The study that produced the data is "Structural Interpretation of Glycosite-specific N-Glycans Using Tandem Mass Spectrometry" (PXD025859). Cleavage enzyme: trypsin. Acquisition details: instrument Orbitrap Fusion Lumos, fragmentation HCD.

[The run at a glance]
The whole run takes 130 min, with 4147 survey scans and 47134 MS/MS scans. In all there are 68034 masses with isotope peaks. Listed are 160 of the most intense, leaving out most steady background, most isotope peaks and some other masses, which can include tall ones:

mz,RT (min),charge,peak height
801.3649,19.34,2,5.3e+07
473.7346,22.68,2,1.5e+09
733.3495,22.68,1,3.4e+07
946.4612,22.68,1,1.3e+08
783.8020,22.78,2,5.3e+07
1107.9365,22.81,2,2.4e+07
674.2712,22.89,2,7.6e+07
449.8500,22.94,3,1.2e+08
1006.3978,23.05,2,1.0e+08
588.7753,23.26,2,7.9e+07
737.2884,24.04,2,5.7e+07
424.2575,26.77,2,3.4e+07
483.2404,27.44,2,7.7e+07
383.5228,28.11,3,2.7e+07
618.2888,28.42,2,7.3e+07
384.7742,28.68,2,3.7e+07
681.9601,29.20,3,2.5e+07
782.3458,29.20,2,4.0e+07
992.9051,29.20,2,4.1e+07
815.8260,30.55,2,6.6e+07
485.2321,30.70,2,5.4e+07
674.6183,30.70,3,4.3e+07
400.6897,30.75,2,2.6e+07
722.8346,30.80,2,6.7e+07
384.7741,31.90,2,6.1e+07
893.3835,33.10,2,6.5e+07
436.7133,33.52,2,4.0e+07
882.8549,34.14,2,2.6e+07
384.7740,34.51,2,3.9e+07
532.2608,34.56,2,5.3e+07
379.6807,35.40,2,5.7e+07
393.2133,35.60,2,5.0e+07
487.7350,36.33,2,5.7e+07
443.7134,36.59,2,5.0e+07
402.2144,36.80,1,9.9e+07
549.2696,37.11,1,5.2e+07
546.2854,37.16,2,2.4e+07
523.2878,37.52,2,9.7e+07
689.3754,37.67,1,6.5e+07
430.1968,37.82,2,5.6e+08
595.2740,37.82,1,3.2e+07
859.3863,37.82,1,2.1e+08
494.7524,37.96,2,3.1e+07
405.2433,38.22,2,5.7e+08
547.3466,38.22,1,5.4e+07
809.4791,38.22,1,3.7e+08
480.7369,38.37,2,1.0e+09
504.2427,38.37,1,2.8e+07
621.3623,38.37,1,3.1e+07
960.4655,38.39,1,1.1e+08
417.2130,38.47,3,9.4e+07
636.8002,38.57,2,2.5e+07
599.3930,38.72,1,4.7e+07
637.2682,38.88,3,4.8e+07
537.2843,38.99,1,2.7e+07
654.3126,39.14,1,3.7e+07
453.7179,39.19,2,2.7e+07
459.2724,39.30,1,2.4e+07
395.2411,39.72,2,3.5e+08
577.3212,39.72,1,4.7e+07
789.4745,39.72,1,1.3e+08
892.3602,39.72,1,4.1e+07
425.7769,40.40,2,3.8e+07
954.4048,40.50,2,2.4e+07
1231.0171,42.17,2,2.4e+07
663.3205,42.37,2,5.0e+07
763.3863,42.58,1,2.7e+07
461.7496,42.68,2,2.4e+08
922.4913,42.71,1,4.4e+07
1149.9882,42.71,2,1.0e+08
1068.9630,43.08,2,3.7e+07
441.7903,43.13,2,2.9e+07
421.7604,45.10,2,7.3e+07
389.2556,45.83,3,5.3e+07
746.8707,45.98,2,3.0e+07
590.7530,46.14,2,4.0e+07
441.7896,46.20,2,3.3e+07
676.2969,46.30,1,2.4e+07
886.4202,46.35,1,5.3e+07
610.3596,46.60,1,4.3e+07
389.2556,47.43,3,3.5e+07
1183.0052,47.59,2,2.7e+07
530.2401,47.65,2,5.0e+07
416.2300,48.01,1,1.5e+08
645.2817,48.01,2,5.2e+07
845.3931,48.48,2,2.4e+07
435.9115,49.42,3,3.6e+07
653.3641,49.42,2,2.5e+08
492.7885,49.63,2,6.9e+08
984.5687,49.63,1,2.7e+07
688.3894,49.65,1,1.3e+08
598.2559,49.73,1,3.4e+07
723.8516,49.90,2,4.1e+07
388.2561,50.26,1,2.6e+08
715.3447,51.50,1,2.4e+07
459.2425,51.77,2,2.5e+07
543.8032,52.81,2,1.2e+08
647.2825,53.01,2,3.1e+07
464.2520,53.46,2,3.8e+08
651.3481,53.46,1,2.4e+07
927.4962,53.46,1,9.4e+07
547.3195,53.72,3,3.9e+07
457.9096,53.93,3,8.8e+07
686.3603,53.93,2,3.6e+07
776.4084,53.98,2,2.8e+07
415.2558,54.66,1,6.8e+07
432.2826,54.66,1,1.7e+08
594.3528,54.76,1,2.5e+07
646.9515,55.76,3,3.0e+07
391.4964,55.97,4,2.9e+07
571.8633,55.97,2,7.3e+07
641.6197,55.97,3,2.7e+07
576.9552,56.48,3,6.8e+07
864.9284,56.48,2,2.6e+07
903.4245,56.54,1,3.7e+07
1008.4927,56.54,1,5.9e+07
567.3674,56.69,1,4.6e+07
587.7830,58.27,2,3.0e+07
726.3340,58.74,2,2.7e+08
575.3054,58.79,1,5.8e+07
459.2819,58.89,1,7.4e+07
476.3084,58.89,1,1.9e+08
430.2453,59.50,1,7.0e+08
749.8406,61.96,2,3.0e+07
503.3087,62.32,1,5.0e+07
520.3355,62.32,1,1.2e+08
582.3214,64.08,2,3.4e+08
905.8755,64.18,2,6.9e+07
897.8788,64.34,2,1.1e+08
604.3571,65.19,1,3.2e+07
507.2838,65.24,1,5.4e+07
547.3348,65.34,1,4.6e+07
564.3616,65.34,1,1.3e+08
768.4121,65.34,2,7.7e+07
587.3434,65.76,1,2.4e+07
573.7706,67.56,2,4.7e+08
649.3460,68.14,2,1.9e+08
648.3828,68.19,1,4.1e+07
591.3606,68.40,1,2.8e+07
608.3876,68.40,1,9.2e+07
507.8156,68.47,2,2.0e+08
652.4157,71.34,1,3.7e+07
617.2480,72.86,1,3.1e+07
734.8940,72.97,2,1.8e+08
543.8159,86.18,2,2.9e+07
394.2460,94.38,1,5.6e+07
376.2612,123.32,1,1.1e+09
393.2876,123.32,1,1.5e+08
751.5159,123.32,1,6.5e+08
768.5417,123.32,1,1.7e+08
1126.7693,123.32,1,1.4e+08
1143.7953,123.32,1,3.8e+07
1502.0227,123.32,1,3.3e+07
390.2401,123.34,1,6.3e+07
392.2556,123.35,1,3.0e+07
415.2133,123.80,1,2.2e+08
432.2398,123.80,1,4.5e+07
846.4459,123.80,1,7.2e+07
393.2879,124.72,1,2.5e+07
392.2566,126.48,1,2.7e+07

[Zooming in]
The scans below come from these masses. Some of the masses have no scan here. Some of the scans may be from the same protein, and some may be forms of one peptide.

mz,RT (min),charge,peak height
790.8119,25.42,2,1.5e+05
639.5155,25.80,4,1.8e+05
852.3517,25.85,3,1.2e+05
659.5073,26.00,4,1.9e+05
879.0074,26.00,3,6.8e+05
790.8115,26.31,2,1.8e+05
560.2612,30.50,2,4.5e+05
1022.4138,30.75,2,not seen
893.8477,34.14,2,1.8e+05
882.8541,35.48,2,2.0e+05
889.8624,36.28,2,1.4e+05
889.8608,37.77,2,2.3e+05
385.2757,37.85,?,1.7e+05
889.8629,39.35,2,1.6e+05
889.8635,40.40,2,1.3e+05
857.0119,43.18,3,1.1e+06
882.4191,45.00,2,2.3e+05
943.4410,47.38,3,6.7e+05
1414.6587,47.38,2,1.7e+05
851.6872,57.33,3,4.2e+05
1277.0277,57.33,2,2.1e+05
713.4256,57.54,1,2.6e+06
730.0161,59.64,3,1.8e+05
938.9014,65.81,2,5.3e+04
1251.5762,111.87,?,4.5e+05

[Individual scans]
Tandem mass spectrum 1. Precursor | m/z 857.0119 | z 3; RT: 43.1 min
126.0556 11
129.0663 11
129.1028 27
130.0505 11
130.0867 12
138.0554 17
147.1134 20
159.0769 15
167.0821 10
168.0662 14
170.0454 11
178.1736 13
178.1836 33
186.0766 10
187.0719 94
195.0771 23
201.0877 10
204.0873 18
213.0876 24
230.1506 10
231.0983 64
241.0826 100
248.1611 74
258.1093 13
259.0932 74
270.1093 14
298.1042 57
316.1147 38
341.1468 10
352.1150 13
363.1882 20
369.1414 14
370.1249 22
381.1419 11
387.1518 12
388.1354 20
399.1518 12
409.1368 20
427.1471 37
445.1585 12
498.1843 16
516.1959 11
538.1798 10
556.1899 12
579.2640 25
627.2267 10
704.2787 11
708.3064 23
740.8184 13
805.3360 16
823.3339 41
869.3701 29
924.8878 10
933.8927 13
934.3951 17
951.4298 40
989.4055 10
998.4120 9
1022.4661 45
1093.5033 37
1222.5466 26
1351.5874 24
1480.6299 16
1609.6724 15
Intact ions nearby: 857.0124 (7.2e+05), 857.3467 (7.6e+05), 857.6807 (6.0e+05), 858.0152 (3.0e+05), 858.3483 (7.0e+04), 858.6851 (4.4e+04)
Interpretation: EEGEEEEGAEEEEAAKDESEDTK [confident]
Explained peaks: int. GA = 129.0663, y1-H2O = 129.1028, y1-NH3 = 130.0867, y1 = 147.1134, int. EG-CO = 159.0769, int. EG = 187.0719, int. AE = 201.0877, y2-H2O = 230.1506, a2 = 231.0983, b2-H2O = 241.0826, y2 = 248.1611, int. EGA = 258.1093, b2 = 259.0932, b3-H2O = 298.1042, b3 = 316.1147, y3 = 363.1882, int. EEE-H2O = 370.1249, int. EEGA = 387.1518, int. EEE = 388.1354, b4-H2O = 427.1471, b4 = 445.1585, b5-H2O = 556.1899, y5 = 579.2640, y6 = 708.3064, y13++ = 740.8184, y14++ = 805.3360, y7 = 823.3339, y16++ = 869.3701, y17-H2O++ = 924.8878, y17++ = 933.8927, y8-NH3 = 934.3951, y8 = 951.4298, y18-H2O++ = 989.4055, y18++ = 998.4120, y9 = 1022.4661, y10 = 1093.5033, y11 = 1222.5466, y12 = 1351.5874, y13 = 1480.6299, y14 = 1609.6724

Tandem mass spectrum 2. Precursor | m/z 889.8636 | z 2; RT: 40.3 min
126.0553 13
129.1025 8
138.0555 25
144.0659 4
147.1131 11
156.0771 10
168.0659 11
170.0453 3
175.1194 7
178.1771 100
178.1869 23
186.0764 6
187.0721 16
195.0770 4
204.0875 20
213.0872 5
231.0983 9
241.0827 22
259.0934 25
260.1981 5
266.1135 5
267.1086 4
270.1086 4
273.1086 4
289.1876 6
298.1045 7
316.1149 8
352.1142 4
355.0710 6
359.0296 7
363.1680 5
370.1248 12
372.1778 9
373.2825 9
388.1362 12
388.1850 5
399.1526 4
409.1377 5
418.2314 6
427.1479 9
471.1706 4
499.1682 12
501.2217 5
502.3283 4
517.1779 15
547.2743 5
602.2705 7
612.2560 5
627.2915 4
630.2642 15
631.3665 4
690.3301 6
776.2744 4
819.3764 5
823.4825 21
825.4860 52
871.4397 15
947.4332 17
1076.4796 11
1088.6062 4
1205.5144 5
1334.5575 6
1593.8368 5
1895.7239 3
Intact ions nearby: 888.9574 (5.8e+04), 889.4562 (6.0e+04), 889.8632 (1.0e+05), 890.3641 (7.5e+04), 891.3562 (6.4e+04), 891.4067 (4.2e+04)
Compared with scan 1, the neutral mass is about 790.30 Da lighter. Shared peaks include that scan's b2, b3 and y1. Moved by the same mass: that scan's y13 to 690.3301 (y6 here), y14 to 819.3764 (y7 here).
Interpretation: EEGEEEEGAEE(+14.02)EEAAK [probable]
Explained peaks: y1-H2O = 129.1025, y1 = 147.1131, a2 = 231.0983, b2-H2O = 241.0827, b2 = 259.0934, y3 = 289.1876, b3-H2O = 298.1045, b3 = 316.1149, int. EEE-H2O = 370.1248, int. EEE = 388.1362, y4 = 418.2314, b4-H2O = 427.1479, int. EEEE = 517.1779, y5 = 547.2743, y6 = 690.3301, y7 = 819.3764, y9 = 947.4332, y10 = 1076.4796, y11 = 1205.5144, y12 = 1334.5575

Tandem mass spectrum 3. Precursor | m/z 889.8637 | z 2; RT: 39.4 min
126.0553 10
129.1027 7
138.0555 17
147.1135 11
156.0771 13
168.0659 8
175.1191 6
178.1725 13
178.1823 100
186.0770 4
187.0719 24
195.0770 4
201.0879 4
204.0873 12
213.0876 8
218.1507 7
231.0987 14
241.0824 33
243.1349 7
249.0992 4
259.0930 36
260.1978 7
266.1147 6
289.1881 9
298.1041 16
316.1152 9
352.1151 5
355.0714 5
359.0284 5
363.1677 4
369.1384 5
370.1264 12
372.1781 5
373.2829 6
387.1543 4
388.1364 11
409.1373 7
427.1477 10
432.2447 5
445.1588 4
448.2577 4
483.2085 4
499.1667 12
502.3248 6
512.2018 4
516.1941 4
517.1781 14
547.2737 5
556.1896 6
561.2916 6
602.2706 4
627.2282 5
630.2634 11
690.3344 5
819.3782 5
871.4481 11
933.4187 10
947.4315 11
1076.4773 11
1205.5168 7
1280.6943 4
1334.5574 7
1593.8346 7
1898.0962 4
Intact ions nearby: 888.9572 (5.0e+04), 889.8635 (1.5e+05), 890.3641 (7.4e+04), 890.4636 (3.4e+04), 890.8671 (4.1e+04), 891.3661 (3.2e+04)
The same precursor as scan 2. A modification may sit on another residue here, which would move the fragments between the two sites. Recurring here: scan 2's y1, y3, y6, y7, y9, y10, y11 and y12.
Interpretation: EEGEEEEGAEEEE(+14.02)AAK [likely]; else EEGEEEEGAEE(+14.02)EEAAK [unlikely]
Positional isomers that this scan does not fully resolve.
Explained peaks (best match): y1-H2O = 129.1027, y1 = 147.1135, y2 = 218.1507, a2 = 231.0987, b2-H2O = 241.0824, b2 = 259.0930, y3 = 289.1881, b3-H2O = 298.1041, b3 = 316.1152, int. EEE-H2O = 370.1264, int. EEGA = 387.1543, int. EEE = 388.1364, b4-H2O = 427.1477, y4 = 432.2447, b4 = 445.1588, int. EEEE = 517.1781, b5-H2O = 556.1896, y5 = 561.2916, y6 = 690.3344, y7 = 819.3782, y9 = 947.4315, y10 = 1076.4773, y11 = 1205.5168, y12 = 1334.5574

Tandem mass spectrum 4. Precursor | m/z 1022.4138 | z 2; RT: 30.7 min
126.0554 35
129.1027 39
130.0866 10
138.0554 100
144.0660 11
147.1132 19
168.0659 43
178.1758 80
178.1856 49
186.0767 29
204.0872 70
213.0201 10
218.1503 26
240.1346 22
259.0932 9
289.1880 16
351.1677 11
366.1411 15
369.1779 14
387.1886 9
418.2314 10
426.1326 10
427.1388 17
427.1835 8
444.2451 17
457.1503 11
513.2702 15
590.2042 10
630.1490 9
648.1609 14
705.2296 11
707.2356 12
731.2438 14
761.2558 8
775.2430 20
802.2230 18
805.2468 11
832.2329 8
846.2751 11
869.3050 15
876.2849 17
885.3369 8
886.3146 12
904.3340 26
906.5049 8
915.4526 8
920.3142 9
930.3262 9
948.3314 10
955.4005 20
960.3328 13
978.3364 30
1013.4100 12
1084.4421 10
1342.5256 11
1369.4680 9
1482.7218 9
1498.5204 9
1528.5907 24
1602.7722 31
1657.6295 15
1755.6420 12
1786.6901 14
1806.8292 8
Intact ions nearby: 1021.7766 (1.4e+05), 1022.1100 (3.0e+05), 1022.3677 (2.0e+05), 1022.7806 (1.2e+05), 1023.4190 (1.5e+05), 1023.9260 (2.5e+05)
Compared with scan 2, this peptide measures about 265.10 Da heavier. The peaks in common include that scan's y1, y3 and y4.
Interpretation: EKEEGEEEEGAEEEEAAK and a sodium ion in place of a proton (+21.982 Da), position not fixed by the fragments [probable]
Explained peaks: y1-H2O = 129.1027, y1-NH3 = 130.0866, y1 = 147.1132, y2 = 218.1503, b2-H2O = 240.1346, y3 = 289.1880, b3-H2O = 369.1779, b3 = 387.1886, y4 = 418.2314, y16-NH3++ = 885.3369, y9 = 955.4005, prec-H2O++ = 1013.4100, y10 = 1084.4421, y12 = 1342.5256, y14 = 1528.5907, y15 = 1657.6295, b15 = 1755.6420, y16 = 1786.6901

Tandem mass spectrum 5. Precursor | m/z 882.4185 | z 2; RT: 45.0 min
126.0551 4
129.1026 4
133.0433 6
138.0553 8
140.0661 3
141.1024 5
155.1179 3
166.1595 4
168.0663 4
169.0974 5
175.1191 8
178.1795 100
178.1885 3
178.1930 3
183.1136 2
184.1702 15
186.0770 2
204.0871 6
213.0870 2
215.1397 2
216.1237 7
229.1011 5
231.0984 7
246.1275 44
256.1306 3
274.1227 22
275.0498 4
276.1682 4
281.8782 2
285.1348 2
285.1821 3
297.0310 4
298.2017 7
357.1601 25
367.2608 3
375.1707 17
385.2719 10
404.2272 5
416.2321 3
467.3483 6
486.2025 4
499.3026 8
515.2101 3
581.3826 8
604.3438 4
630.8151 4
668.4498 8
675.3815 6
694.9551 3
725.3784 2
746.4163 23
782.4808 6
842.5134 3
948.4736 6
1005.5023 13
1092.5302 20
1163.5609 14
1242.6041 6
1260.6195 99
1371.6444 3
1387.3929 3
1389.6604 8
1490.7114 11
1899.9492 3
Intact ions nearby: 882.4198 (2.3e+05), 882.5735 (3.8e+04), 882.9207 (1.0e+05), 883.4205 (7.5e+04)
Interpretation: C(+57.02)LTEPASGSDAASIQTR [confident]
Explained peaks: a1 = 133.0433, int. PA-CO = 141.1024, int. PA = 169.0974, y1 = 175.1191, int. TE-H2O = 213.0870, int. LT = 215.1397, int. TE = 231.0984, a2 = 246.1275, int. PAS = 256.1306, b2 = 274.1227, y2 = 276.1682, b3-H2O = 357.1601, b3 = 375.1707, y3 = 404.2272, b4-H2O = 486.2025, y4-H2O = 499.3026, int. PASGSD = 515.2101, y5 = 604.3438, y13++ = 630.8151, y6 = 675.3815, y7 = 746.4163, y9 = 948.4736, y10 = 1005.5023, y11 = 1092.5302, y12 = 1163.5609, y13-H2O = 1242.6041, y13 = 1260.6195, y14-H2O = 1371.6444, y14 = 1389.6604, y15 = 1490.7114

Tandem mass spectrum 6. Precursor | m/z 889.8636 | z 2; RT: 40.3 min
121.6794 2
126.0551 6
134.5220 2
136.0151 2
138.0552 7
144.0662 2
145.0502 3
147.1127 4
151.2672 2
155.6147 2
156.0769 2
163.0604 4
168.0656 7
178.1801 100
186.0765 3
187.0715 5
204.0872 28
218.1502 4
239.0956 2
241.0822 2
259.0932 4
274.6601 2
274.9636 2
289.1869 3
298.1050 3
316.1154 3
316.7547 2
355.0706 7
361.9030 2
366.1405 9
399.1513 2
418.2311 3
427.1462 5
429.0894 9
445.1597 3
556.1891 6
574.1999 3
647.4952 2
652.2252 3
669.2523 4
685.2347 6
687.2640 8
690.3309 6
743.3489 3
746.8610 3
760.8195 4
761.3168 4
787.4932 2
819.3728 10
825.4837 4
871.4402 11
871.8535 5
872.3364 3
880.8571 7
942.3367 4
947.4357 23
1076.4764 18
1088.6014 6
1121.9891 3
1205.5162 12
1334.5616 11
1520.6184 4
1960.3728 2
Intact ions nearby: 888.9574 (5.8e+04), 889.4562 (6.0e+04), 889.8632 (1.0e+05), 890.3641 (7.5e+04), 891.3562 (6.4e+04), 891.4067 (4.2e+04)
Interpretation: EEGEEEEGAEE(+14.02)EEAAK [possible]; else EEGEEEEGAEEE(+14.02)EAAK [possible]
Positional isomers that this scan does not fully resolve.
Explained peaks (best match): y1 = 147.1127, y2 = 218.1502, b2-H2O = 241.0822, b2 = 259.0932, y3 = 289.1869, b3-H2O = 298.1050, b3 = 316.1154, y4 = 418.2311, b4-H2O = 427.1462, b4 = 445.1597, b5-H2O = 556.1891, b5 = 574.1999, b6-H2O = 685.2347, y6 = 690.3309, y14++ = 760.8195, y14++ isotope = 761.3168, y7 = 819.3728, prec-H2O++ = 880.8571, b9-H2O = 942.3367, y9 = 947.4357, y10 = 1076.4764, y11 = 1205.5162, y12 = 1334.5616, y14 = 1520.6184

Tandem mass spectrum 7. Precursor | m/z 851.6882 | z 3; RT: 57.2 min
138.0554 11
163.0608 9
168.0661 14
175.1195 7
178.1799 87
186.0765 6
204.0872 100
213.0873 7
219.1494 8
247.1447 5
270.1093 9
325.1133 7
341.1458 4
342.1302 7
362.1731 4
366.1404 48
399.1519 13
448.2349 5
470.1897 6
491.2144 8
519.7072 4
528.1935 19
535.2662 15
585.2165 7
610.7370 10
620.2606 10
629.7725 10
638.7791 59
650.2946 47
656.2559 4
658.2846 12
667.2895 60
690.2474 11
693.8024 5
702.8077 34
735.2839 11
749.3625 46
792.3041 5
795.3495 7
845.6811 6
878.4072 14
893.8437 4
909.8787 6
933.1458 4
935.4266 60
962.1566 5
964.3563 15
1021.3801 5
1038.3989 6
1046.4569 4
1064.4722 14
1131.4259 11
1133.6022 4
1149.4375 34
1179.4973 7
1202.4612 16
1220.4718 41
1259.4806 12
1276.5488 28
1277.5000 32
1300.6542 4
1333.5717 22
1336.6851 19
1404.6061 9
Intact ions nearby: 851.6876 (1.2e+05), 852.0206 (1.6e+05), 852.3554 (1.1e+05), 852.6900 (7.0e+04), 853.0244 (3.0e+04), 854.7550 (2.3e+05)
Interpretation: FVDEEDGGDGQAGPDEGEVDSC(+57.02)LR [confident]
Explained peaks: y1 = 175.1195, int. PD = 213.0873, a2 = 219.1494, b2 = 247.1447, int. GPD = 270.1093, int. AGPD = 341.1458, int. PDE = 342.1302, b3 = 362.1731, int. GPDE = 399.1519, y3 = 448.2349, b4 = 491.2144, int. PDEGE = 528.1935, y4 = 535.2662, b5 = 620.2606, y11-H2O++ = 629.7725, y11++ = 638.7791, y5 = 650.2946, y12-H2O++ = 658.2846, y12++ = 667.2895, y13-H2O++ = 693.8024, y13++ = 702.8077, b6 = 735.2839, y6 = 749.3625, b7 = 792.3041, y15++ = 795.3495, prec-H2O+++ = 845.6811, y7 = 878.4072, y18++ = 909.8787, y8 = 935.4266, b9 = 964.3563, b10 = 1021.3801, y9-H2O = 1046.4569, y9 = 1064.4722, b11-H2O = 1131.4259, b11 = 1149.4375, y10 = 1179.4973, b12-H2O = 1202.4612, b12 = 1220.4718, b13-H2O = 1259.4806, y11 = 1276.5488, b13 = 1277.5000, y12 = 1333.5717, y13 = 1404.6061

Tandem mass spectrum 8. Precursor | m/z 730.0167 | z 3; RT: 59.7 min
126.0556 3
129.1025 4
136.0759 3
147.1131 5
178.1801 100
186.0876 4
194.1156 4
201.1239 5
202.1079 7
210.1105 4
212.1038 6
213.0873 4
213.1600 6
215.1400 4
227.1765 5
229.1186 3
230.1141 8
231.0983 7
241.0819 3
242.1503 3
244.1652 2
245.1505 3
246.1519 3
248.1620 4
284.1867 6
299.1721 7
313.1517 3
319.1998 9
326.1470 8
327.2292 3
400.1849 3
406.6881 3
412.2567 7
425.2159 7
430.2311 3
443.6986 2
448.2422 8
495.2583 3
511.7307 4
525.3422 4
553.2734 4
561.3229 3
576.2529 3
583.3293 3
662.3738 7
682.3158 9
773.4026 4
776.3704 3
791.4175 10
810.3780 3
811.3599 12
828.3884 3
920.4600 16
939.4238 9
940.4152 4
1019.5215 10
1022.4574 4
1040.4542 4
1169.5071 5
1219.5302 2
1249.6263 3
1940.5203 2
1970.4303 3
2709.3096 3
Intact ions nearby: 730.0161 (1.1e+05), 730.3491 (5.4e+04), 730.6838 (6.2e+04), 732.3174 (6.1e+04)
Interpretation: TSHVQEEQTEVEETIEATK [confident]
Explained peaks: y1-H2O = 129.1025, y1 = 147.1131, y2 = 248.1620, y3 = 319.1998, b3 = 326.1470, b4 = 425.2159, y4-H2O = 430.2311, y4 = 448.2422, b9-H2O++ = 511.7307, b5 = 553.2734, y5 = 561.3229, b10-H2O++ = 576.2529, y6 = 662.3738, b6 = 682.3158, y7-H2O = 773.4026, y7 = 791.4175, b7 = 811.3599, y8 = 920.4600, b8 = 939.4238, y9 = 1019.5215, b9-H2O = 1022.4574, b9 = 1040.4542, b10 = 1169.5071, y11 = 1249.6263

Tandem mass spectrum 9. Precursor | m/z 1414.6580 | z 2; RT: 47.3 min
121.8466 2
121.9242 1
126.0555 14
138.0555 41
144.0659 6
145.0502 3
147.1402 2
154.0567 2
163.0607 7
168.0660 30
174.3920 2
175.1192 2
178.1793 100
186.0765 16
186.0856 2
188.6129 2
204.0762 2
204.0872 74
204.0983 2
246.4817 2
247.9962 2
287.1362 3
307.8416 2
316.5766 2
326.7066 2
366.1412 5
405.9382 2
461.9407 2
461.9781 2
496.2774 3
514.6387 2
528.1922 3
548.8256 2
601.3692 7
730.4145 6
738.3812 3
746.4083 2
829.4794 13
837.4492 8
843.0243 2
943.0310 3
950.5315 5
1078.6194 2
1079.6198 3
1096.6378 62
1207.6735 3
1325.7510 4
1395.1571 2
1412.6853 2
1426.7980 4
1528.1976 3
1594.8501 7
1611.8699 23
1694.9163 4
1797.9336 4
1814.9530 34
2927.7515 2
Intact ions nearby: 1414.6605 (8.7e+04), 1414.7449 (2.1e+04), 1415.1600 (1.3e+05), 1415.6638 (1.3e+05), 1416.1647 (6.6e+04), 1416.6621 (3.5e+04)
Interpretation: AN(+1216.42)TTQPGIVEGGQVLK [probable]
Explained peaks: HexNAc fragment oxonium = 138.0555, HexNAc fragment oxonium = 144.0659, HexNAc-2H2O oxonium = 168.0660, HexNAc-H2O oxonium = 186.0765, b2 = 186.0856, HexNAc oxonium = 204.0872, b3 = 287.1362, HexHexNAc oxonium = 366.1412, int. PGIVE = 496.2774, Hex2HexNAc oxonium = 528.1922, y11++ = 548.8256, y6 = 601.3692, y7 = 730.4145, y8 = 829.4794, y11-H2O = 1078.6194, y11-NH3 = 1079.6198, y11 = 1096.6378, y12-NH3 = 1207.6735, y13 = 1325.7510, y14 = 1426.7980, Y0 = 1611.8699, Y1 = 1814.9530

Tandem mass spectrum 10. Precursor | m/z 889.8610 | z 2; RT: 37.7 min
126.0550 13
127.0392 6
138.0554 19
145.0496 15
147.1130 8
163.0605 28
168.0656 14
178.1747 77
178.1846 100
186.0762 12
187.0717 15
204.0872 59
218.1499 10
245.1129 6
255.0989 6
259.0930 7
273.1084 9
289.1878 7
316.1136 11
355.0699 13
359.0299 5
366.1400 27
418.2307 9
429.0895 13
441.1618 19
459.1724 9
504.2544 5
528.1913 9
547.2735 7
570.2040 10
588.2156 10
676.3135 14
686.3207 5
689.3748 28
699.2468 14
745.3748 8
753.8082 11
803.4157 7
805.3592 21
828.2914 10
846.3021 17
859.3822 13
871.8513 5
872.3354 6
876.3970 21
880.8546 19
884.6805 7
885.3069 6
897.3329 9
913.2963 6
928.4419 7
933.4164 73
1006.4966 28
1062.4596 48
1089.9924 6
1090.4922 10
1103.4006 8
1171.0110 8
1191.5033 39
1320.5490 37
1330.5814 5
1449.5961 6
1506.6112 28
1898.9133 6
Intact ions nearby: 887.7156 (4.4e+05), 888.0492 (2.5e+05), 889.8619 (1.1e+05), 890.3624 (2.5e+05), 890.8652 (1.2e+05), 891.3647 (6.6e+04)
The same precursor as scan 2, but 3 min earlier. A modification may sit on another residue here, which would move the fragments between the two sites. The peaks in common include that scan's y1, y3, y4 and y5.
Interpretation: E(+14.02)EGEEEEGAEEEEAAK [possible]; else EE(+14.02)GEEEEGAEEEEAAK [unlikely]
Positional isomers that this scan does not fully resolve.
Explained peaks (best match): y1 = 147.1130, int. EG = 187.0717, y2 = 218.1499, a2 = 245.1129, b2-H2O = 255.0989, int. EE = 259.0930, b2 = 273.1084, y3 = 289.1878, int. EGE = 316.1136, y4 = 418.2307, b4-H2O = 441.1618, b4 = 459.1724, y5 = 547.2735, b5-H2O = 570.2040, b5 = 588.2156, y6 = 676.3135, b6-H2O = 699.2468, y14++ = 753.8082, y7 = 805.3592, b7-H2O = 828.2914, b7 = 846.3021, y8 = 876.3970, prec-H2O++ = 880.8546, b8-H2O = 885.3069, y9 = 933.4164, y10 = 1062.4596, b10 = 1103.4006, y11 = 1191.5033, y12 = 1320.5490, y13 = 1449.5961, y14 = 1506.6112

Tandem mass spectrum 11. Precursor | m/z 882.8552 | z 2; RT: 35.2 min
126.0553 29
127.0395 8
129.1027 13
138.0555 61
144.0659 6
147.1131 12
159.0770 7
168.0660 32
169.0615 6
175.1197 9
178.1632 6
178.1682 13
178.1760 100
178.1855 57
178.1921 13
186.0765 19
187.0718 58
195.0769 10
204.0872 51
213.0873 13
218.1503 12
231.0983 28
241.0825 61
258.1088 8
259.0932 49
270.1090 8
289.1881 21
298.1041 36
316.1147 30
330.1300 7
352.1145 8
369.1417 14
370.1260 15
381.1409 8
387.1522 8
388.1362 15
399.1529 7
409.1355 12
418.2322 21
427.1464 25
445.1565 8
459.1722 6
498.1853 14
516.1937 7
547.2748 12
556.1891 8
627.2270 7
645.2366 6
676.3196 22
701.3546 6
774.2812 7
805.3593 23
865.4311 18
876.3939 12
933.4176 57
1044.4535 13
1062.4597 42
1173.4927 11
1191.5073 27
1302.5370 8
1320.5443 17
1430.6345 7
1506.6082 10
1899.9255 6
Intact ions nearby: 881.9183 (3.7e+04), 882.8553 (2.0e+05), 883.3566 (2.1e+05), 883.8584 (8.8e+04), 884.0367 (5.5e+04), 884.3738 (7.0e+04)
Against scan 2, this peptide measures about 14.02 Da lighter. Shared peaks include that scan's b2, b3, y1, y3, y4 and y5. Shifted by that mass: scan 2's y6 to 676.3196, y7 to 805.3593, y9 to 933.4176, y10 to 1062.4597, y11 to 1191.5073.
Interpretation: EEGEEEEGAEEEEAAK [confident]
Explained peaks: y1-H2O = 129.1027, y1 = 147.1131, int. EG-CO = 159.0770, int. EG-H2O = 169.0615, int. EG = 187.0718, y2 = 218.1503, a2 = 231.0983, b2-H2O = 241.0825, int. EGA = 258.1088, b2 = 259.0932, y3 = 289.1881, b3-H2O = 298.1041, b3 = 316.1147, int. AEE = 330.1300, int. EEE-H2O = 370.1260, int. EEGA = 387.1522, int. EEE = 388.1362, y4 = 418.2322, b4-H2O = 427.1464, b4 = 445.1565, int. AEEE = 459.1722, y5 = 547.2748, b5-H2O = 556.1891, y6 = 676.3196, y7 = 805.3593, y8 = 876.3939, y9 = 933.4176, y10-H2O = 1044.4535, y10 = 1062.4597, y11-H2O = 1173.4927, y11 = 1191.5073, y12-H2O = 1302.5370, y12 = 1320.5443, y14 = 1506.6082

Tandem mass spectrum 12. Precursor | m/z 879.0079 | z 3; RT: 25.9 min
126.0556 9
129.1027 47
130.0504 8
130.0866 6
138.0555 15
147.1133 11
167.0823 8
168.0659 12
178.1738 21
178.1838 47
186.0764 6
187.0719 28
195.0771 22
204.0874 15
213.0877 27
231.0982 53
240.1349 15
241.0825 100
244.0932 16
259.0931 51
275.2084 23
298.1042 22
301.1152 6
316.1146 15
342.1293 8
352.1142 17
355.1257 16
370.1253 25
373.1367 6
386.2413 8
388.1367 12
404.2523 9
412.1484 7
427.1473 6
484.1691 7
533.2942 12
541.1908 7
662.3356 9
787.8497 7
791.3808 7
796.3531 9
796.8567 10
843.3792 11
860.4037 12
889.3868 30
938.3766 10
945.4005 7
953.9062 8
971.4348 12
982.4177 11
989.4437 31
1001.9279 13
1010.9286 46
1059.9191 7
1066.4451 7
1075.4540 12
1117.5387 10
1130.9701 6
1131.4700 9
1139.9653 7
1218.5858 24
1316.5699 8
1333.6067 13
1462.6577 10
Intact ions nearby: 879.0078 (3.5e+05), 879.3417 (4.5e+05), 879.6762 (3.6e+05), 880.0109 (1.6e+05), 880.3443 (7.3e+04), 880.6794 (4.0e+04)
Interpretation: EEEEGGEGEEEDTKES(+79.97)EEEEKK [confident]
Explained peaks: y1-H2O = 129.1027, y1-NH3 = 130.0866, y1 = 147.1133, int. EG = 187.0719, a2 = 231.0982, b2-H2O = 241.0825, int. EGG = 244.0932, b2 = 259.0931, y2 = 275.2084, int. EEG-H2O = 298.1042, int. GGEG = 301.1152, int. EEG = 316.1146, b3-H2O = 370.1253, int. EEGG = 373.1367, y3-H2O = 386.2413, b3 = 388.1367, y3 = 404.2523, y4 = 533.2942, y5 = 662.3356, y6 = 791.3808, y13-H3PO4++ = 796.3531, y13-H3PO4++ isotope = 796.8567, y7-H3PO4 = 860.4037, y15-H3PO4++ = 889.3868, y15++ = 938.3766, y16-H3PO4++ = 953.9062, y17-H3PO4++ = 982.4177, y8-H3PO4 = 989.4437, y18-H3PO4++ = 1010.9286, y18++ = 1059.9191, y19-H3PO4++ = 1075.4540, y9-H3PO4 = 1117.5387, y20-H3PO4++ = 1139.9653, y10-H3PO4 = 1218.5858, y10 = 1316.5699, y11-H3PO4 = 1333.6067, y12-H3PO4 = 1462.6577

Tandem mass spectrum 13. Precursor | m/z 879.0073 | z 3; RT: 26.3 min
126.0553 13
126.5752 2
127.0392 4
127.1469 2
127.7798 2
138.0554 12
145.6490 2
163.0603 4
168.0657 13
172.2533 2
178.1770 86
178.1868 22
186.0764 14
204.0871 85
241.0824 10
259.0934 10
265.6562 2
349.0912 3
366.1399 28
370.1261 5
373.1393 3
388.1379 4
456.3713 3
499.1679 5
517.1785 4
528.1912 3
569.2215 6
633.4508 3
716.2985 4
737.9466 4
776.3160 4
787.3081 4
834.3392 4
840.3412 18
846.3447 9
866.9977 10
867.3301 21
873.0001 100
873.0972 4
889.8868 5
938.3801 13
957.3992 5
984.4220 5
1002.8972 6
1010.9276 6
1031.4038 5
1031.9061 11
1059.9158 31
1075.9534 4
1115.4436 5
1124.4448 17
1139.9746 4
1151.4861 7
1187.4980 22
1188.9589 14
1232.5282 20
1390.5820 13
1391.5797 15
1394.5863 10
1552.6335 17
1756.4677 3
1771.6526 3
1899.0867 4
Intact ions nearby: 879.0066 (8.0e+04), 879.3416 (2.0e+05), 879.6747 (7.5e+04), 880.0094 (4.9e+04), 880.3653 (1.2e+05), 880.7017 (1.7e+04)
The same precursor as scan 12 and at about the same time. Shared peaks include scan 12's b2, b3, y15++ and y18++.
Interpretation: EEEEGGEGEEEDTKES(+79.97)EEEEKK [likely]; else EEEEGGEGEEEDT(+79.97)KESEEEEKK [unlikely]
Positional isomers that this scan does not fully resolve.
Explained peaks (best match): b2-H2O = 241.0824, b2 = 259.0934, b3-H2O = 370.1261, int. EEGG = 373.1393, b3 = 388.1379, b4-H2O = 499.1679, b4 = 517.1785, y11++ = 716.2985, prec-H3PO4+++ = 846.3447, prec-H2O+++ = 873.0001, y15++ = 938.3801, y16++ = 1002.8972, y18-H3PO4++ = 1010.9276, y17++ = 1031.4038, y17++ isotope = 1031.9061, y18++ = 1059.9158, y19-H2O++ = 1115.4436, y19++ = 1124.4448, y20-H3PO4++ = 1139.9746, y20++ = 1188.9589

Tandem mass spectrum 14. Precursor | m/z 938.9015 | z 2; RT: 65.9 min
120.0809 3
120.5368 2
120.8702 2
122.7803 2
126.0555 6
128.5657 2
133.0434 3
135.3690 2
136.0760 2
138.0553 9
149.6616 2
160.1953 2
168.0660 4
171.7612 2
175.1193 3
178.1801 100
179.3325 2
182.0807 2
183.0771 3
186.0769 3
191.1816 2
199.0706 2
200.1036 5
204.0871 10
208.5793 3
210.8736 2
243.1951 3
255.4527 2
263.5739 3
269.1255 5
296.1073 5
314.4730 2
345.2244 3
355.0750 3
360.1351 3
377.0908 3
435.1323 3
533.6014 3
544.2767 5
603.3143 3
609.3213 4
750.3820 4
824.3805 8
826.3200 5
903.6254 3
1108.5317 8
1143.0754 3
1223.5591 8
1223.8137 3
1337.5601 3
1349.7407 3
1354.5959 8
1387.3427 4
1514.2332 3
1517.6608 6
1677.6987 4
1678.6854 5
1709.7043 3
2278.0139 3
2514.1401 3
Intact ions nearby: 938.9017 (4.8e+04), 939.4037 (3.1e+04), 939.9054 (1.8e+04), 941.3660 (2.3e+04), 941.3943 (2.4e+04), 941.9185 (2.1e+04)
Interpretation: AQC(+57.02)YMDTEQFEEAVR [confident]
Explained peaks: F immonium = 120.0809, C(cam) immonium = 133.0434, Y immonium = 136.0760, y1 = 175.1193, b2-NH3 = 183.0771, b2 = 200.1036, y3 = 345.2244, b3 = 360.1351, y5 = 603.3143, y6 = 750.3820, y9 = 1108.5317, y10 = 1223.5591, y11-NH3 = 1337.5601, y11 = 1354.5959, y12 = 1517.6608, y13 = 1677.6987

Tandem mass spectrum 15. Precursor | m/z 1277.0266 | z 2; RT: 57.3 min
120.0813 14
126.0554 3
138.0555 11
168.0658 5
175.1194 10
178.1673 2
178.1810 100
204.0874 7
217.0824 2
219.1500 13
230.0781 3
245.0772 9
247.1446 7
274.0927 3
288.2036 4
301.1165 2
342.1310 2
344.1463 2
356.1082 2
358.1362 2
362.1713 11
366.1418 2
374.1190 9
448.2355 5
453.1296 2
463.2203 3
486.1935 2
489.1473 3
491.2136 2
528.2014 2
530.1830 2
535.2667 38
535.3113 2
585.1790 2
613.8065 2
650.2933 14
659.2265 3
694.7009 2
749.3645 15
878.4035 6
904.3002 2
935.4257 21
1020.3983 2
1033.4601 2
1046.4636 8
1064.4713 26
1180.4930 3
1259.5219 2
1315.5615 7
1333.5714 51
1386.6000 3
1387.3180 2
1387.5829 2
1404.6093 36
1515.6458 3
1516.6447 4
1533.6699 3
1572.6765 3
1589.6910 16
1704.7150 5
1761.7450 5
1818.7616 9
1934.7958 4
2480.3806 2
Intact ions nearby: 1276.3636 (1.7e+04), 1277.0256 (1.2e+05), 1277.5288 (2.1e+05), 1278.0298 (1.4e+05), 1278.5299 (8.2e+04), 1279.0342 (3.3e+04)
The same neutral mass as scan 7, in a different charge state and at about the same time. Recurring here: that scan's y4, y5, y6, y7, y8, y9, y12 and y13.
Interpretation: FVDEEDGGDGQAGPDEGEVDSC(+57.02)LR [confident]
Explained peaks: F immonium = 120.0813, y1 = 175.1194, int. DE-CO = 217.0824, a2 = 219.1500, int. DGG = 230.0781, int. DE = 245.0772, b2 = 247.1446, y2 = 288.2036, int. DGQ = 301.1165, int. PDE = 342.1310, int. VDE = 344.1463, int. DEE-H2O = 356.1082, int. GDGQ = 358.1362, b3 = 362.1713, int. DEE = 374.1190, y3 = 448.2355, a4 = 463.2203, int. DEED = 489.1473, b4 = 491.2136, y4 = 535.2667, y5 = 650.2933, y6 = 749.3645, y7 = 878.4035, y8 = 935.4257, y9-H2O = 1046.4636, y9 = 1064.4713, y11-NH3 = 1259.5219, y12-H2O = 1315.5615, y12 = 1333.5714, y13-H2O = 1386.6000, y13-NH3 = 1387.5829, y13 = 1404.6093, y14-NH3 = 1515.6458, y14-NH3 isotope = 1516.6447, y15-NH3 = 1572.6765, y15 = 1589.6910, y16 = 1704.7150, y17 = 1761.7450, y18 = 1818.7616

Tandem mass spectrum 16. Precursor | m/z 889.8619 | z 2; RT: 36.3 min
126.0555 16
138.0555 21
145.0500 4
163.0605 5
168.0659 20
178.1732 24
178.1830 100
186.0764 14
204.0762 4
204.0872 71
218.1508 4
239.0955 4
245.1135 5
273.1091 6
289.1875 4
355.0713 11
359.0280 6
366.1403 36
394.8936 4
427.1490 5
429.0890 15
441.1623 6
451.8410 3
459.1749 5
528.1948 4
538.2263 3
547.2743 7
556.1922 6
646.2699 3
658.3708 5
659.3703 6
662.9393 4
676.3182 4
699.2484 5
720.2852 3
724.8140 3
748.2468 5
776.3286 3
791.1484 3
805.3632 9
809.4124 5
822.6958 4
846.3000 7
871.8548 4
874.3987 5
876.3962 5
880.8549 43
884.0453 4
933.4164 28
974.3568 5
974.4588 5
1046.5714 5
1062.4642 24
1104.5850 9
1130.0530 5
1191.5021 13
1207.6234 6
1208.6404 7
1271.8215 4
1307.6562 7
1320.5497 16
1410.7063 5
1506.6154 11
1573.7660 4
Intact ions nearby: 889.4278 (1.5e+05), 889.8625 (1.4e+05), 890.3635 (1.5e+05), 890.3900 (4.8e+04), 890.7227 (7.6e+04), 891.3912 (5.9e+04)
Relative to scan 11, this peptide measures about 14.01 Da heavier. Recurring here: that scan's y6, y7, y8, y9, y10, y11, y12 and y14. Moved by the same mass: scan 11's b2 to 273.1091, b4 to 459.1749.
Interpretation: E(+14.02)EGEEEEGAEEEEAAK [possible]; else EE(+14.02)GEEEEGAEEEEAAK [unlikely]
Positional isomers that this scan does not fully resolve.
Explained peaks (best match): y2 = 218.1508, a2 = 245.1135, b2 = 273.1091, y3 = 289.1875, b4-H2O = 441.1623, b4 = 459.1749, y5 = 547.2743, y6 = 676.3182, b6-H2O = 699.2484, y7 = 805.3632, b7 = 846.3000, y8 = 876.3962, prec-H2O++ = 880.8549, y9 = 933.4164, b9 = 974.3568, y10 = 1062.4642, y11 = 1191.5021, y12 = 1320.5497, y14 = 1506.6154

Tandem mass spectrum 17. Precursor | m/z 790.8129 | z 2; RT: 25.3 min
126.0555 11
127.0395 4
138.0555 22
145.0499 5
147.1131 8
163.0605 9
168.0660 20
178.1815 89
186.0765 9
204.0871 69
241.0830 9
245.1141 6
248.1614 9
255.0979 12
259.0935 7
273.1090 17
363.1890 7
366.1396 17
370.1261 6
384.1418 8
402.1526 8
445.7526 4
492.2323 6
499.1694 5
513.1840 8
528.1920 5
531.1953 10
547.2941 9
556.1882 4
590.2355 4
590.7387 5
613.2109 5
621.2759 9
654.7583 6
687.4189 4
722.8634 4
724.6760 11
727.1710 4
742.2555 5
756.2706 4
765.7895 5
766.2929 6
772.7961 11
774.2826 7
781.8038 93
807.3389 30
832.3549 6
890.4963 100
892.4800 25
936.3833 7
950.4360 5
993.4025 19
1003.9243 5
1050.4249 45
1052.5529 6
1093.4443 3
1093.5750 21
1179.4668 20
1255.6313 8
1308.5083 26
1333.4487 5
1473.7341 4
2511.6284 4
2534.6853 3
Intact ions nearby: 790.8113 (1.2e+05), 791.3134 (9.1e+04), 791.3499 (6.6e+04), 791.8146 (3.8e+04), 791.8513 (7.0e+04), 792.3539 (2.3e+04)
Interpretation: E(+14.02)EEEGGEGEEEDTK [possible]; else EE(+14.02)EEGGEGEEEDTK [unlikely]
Positional isomers that this scan does not fully resolve.
Explained peaks (best match): y1 = 147.1131, int. EE-H2O = 241.0830, a2 = 245.1141, y2 = 248.1614, b2-H2O = 255.0979, int. EE = 259.0935, b2 = 273.1090, y3 = 363.1890, b3-H2O = 384.1418, b3 = 402.1526, y4 = 492.2323, b4-H2O = 513.1840, b4 = 531.1953, y11++ = 590.2355, y11++ isotope = 590.7387, y5 = 621.2759, y12++ = 654.7583, b7-H2O = 756.2706, b7 = 774.2826, prec-H2O++ = 781.8038, y7 = 807.3389, y8 = 936.3833, y9 = 993.4025, y10 = 1050.4249, y11 = 1179.4668, y12 = 1308.5083, b12 = 1333.4487

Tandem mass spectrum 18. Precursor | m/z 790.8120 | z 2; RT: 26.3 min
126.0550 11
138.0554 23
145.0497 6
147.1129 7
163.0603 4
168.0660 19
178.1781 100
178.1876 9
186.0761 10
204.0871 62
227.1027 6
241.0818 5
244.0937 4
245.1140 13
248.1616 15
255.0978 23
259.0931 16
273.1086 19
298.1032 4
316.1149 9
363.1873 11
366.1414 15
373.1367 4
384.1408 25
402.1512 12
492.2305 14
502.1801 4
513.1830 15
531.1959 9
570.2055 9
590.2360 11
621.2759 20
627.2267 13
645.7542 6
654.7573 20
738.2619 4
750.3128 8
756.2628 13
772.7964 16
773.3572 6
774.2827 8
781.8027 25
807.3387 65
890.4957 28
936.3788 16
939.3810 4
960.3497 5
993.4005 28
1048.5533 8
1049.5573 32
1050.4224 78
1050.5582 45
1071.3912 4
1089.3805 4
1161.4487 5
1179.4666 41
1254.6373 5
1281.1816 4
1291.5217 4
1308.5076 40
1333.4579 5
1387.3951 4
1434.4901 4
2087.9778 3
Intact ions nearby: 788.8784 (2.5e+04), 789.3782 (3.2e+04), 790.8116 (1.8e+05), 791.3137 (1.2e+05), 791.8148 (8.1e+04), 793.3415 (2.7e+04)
Interpretation: E(+14.02)EEEGGEGEEEDTK [possible]; else EE(+14.02)EEGGEGEEEDTK [unlikely]
Positional isomers that this scan does not fully resolve.
Explained peaks (best match): y1 = 147.1129, int. EE-H2O = 241.0818, int. EGG = 244.0937, a2 = 245.1140, y2 = 248.1616, b2-H2O = 255.0978, int. EE = 259.0931, b2 = 273.1086, int. EEG-H2O = 298.1032, int. EEG = 316.1149, y3 = 363.1873, int. EEGG = 373.1367, b3-H2O = 384.1408, b3 = 402.1512, y4 = 492.2305, b4-H2O = 513.1830, b4 = 531.1959, b5-H2O = 570.2055, y11++ = 590.2360, y5 = 621.2759, b6-H2O = 627.2267, y12-H2O++ = 645.7542, y12++ = 654.7573, y6 = 750.3128, b7-H2O = 756.2628, b7 = 774.2827, prec-H2O++ = 781.8027, y7 = 807.3387, y8 = 936.3788, b9 = 960.3497, y9 = 993.4005, y10 = 1050.4224, b10 = 1089.3805, y11-H2O = 1161.4487, y11 = 1179.4666, y12 = 1308.5076, b12 = 1333.4579

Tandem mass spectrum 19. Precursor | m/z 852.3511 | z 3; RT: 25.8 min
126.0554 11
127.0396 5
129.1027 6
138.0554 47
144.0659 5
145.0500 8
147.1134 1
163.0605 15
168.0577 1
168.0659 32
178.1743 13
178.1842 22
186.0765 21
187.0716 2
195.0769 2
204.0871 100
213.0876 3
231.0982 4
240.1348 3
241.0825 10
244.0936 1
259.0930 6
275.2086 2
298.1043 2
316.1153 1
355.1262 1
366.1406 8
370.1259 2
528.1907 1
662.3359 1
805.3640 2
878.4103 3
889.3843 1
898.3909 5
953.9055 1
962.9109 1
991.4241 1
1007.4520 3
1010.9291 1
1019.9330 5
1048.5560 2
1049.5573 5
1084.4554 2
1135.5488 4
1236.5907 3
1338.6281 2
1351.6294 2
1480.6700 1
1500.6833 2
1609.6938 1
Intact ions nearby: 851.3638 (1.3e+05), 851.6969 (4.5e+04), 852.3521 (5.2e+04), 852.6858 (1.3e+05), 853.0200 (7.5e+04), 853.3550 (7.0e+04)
Compared with scan 12, the neutral mass is about 79.97 Da lighter. Shared peaks include scan 12's b2, y1, y2 and y5. Shifted by that mass, divided by the ion's charge: scan 12's y10 to 1236.5907, y15++ to 898.3909, y18++ to 1019.9330.
Interpretation: EEEEGGEGEEEDTKESEEEEKK [confident]
Explained peaks: y1-H2O = 129.1027, y1 = 147.1134, a2 = 231.0982, b2-H2O = 241.0825, b2 = 259.0930, y2 = 275.2086, b3-H2O = 370.1259, y5 = 662.3359, y13++ = 805.3640, y7 = 878.4103, y15-H2O++ = 889.3843, y15++ = 898.3909, y16-H2O++ = 953.9055, y16++ = 962.9109, y17++ = 991.4241, y8 = 1007.4520, y18-H2O++ = 1010.9291, y18++ = 1019.9330, y19++ = 1084.4554, y9 = 1135.5488, y10 = 1236.5907, y11 = 1351.6294, y12 = 1480.6700

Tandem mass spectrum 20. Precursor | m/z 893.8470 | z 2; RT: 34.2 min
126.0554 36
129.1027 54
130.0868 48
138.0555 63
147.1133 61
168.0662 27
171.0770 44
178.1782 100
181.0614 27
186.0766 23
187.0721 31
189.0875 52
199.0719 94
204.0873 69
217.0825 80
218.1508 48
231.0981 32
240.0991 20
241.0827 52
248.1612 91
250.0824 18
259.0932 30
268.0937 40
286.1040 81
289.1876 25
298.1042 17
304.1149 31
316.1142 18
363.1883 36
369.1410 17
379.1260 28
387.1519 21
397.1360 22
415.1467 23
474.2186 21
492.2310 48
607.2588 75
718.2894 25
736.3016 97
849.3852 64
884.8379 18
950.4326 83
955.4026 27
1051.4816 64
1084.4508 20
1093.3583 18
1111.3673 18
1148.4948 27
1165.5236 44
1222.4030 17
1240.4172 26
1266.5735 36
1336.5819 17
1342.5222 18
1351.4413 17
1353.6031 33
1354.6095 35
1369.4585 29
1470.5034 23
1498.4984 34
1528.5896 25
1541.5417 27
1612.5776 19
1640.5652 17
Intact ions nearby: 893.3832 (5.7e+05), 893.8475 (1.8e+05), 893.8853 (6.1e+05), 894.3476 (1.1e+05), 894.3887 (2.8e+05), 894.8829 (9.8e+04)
Compared with scan 11, the neutral mass is about 21.98 Da heavier. Shared peaks include that scan's b2, b3, y1, y2 and y3. Shifted by that mass: that scan's y10 to 1084.4508, y12 to 1342.5222, y14 to 1528.5896.
Interpretation: EEGEEEEGAEEEEAAK and a sodium ion in place of a proton (+21.982 Da), position not fixed by the fragments [probable]
Explained peaks: y1-H2O = 129.1027, y1-NH3 = 130.0868, y1 = 147.1133, y2 = 218.1508, a2 = 231.0981, b2-H2O = 241.0827, b2 = 259.0932, y3 = 289.1876, b3-H2O = 298.1042, b3 = 316.1142, int. GAEE = 387.1519, prec-H2O++ = 884.8379, y10 = 1084.4508, b10-H2O = 1093.3583, b10 = 1111.3673, b11-H2O = 1222.4030, b11 = 1240.4172, y12 = 1342.5222, b12-H2O = 1351.4413, b12 = 1369.4585, a13 = 1470.5034, b13 = 1498.4984, y14 = 1528.5896, a15 = 1612.5776, b15 = 1640.5652

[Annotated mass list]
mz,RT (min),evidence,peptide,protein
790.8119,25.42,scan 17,E(+14.02)EEEGGEGEEEDTK (site uncertain),Nefl
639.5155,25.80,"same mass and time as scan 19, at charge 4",EEEEGGEGEEEDTKESEEEEKK,Nefl
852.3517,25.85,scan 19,EEEEGGEGEEEDTKESEEEEKK,Nefl
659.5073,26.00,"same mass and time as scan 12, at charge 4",EEEEGGEGEEEDTKES(+79.97)EEEEKK,Nefl
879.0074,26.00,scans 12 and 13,EEEEGGEGEEEDTKES(+79.97)EEEEKK,Nefl
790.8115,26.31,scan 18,E(+14.02)EEEGGEGEEEDTK (site uncertain),Nefl
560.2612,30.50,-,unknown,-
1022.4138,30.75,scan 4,EKEEGEEEEGAEEEEAAK with a sodium ion in place of a proton (+21.982 Da) (unlocalised),Nefl
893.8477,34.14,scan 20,EEGEEEEGAEEEEAAK + a sodium ion in place of a proton (+21.982 Da) (site open),Nefl
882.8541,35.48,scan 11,EEGEEEEGAEEEEAAK,Nefl
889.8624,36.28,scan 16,E(+14.02)EGEEEEGAEEEEAAK (site uncertain),Nefl
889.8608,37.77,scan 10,E(+14.02)EGEEEEGAEEEEAAK (site uncertain),Nefl
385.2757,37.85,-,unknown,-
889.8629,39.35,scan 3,EEGEEEEGAEEEE(+14.02)AAK (site uncertain),Nefl
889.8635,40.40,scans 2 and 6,EEGEEEEGAEE(+14.02)EEAAK,Nefl
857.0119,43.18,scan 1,EEGEEEEGAEEEEAAKDESEDTK,Nefl
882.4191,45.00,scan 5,C(+57.02)LTEPASGSDAASIQTR,Acad9
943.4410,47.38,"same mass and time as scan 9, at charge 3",AN(+1216.42)TTQPGIVEGGQVLK,Itgav
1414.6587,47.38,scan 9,AN(+1216.42)TTQPGIVEGGQVLK,Itgav
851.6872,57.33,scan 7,FVDEEDGGDGQAGPDEGEVDSC(+57.02)LR,Arpc5
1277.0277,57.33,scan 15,FVDEEDGGDGQAGPDEGEVDSC(+57.02)LR,Arpc5
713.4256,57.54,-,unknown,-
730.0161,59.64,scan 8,TSHVQEEQTEVEETIEATK,Nefl
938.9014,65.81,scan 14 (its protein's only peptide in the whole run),AQC(+57.02)YMDTEQFEEAVR,Dnajc7 (rests on one peptide)
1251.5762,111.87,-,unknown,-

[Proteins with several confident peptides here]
- Scans 1, 2, 3, 4, 6, 8, 10, 11, 12, 13, 16, 17, 18, 19 and 20: 6 peptides of Neurofilament light polypeptide (Nefl, P08551). These scans cover residues 445-463 and 483-529 of its 543 residues.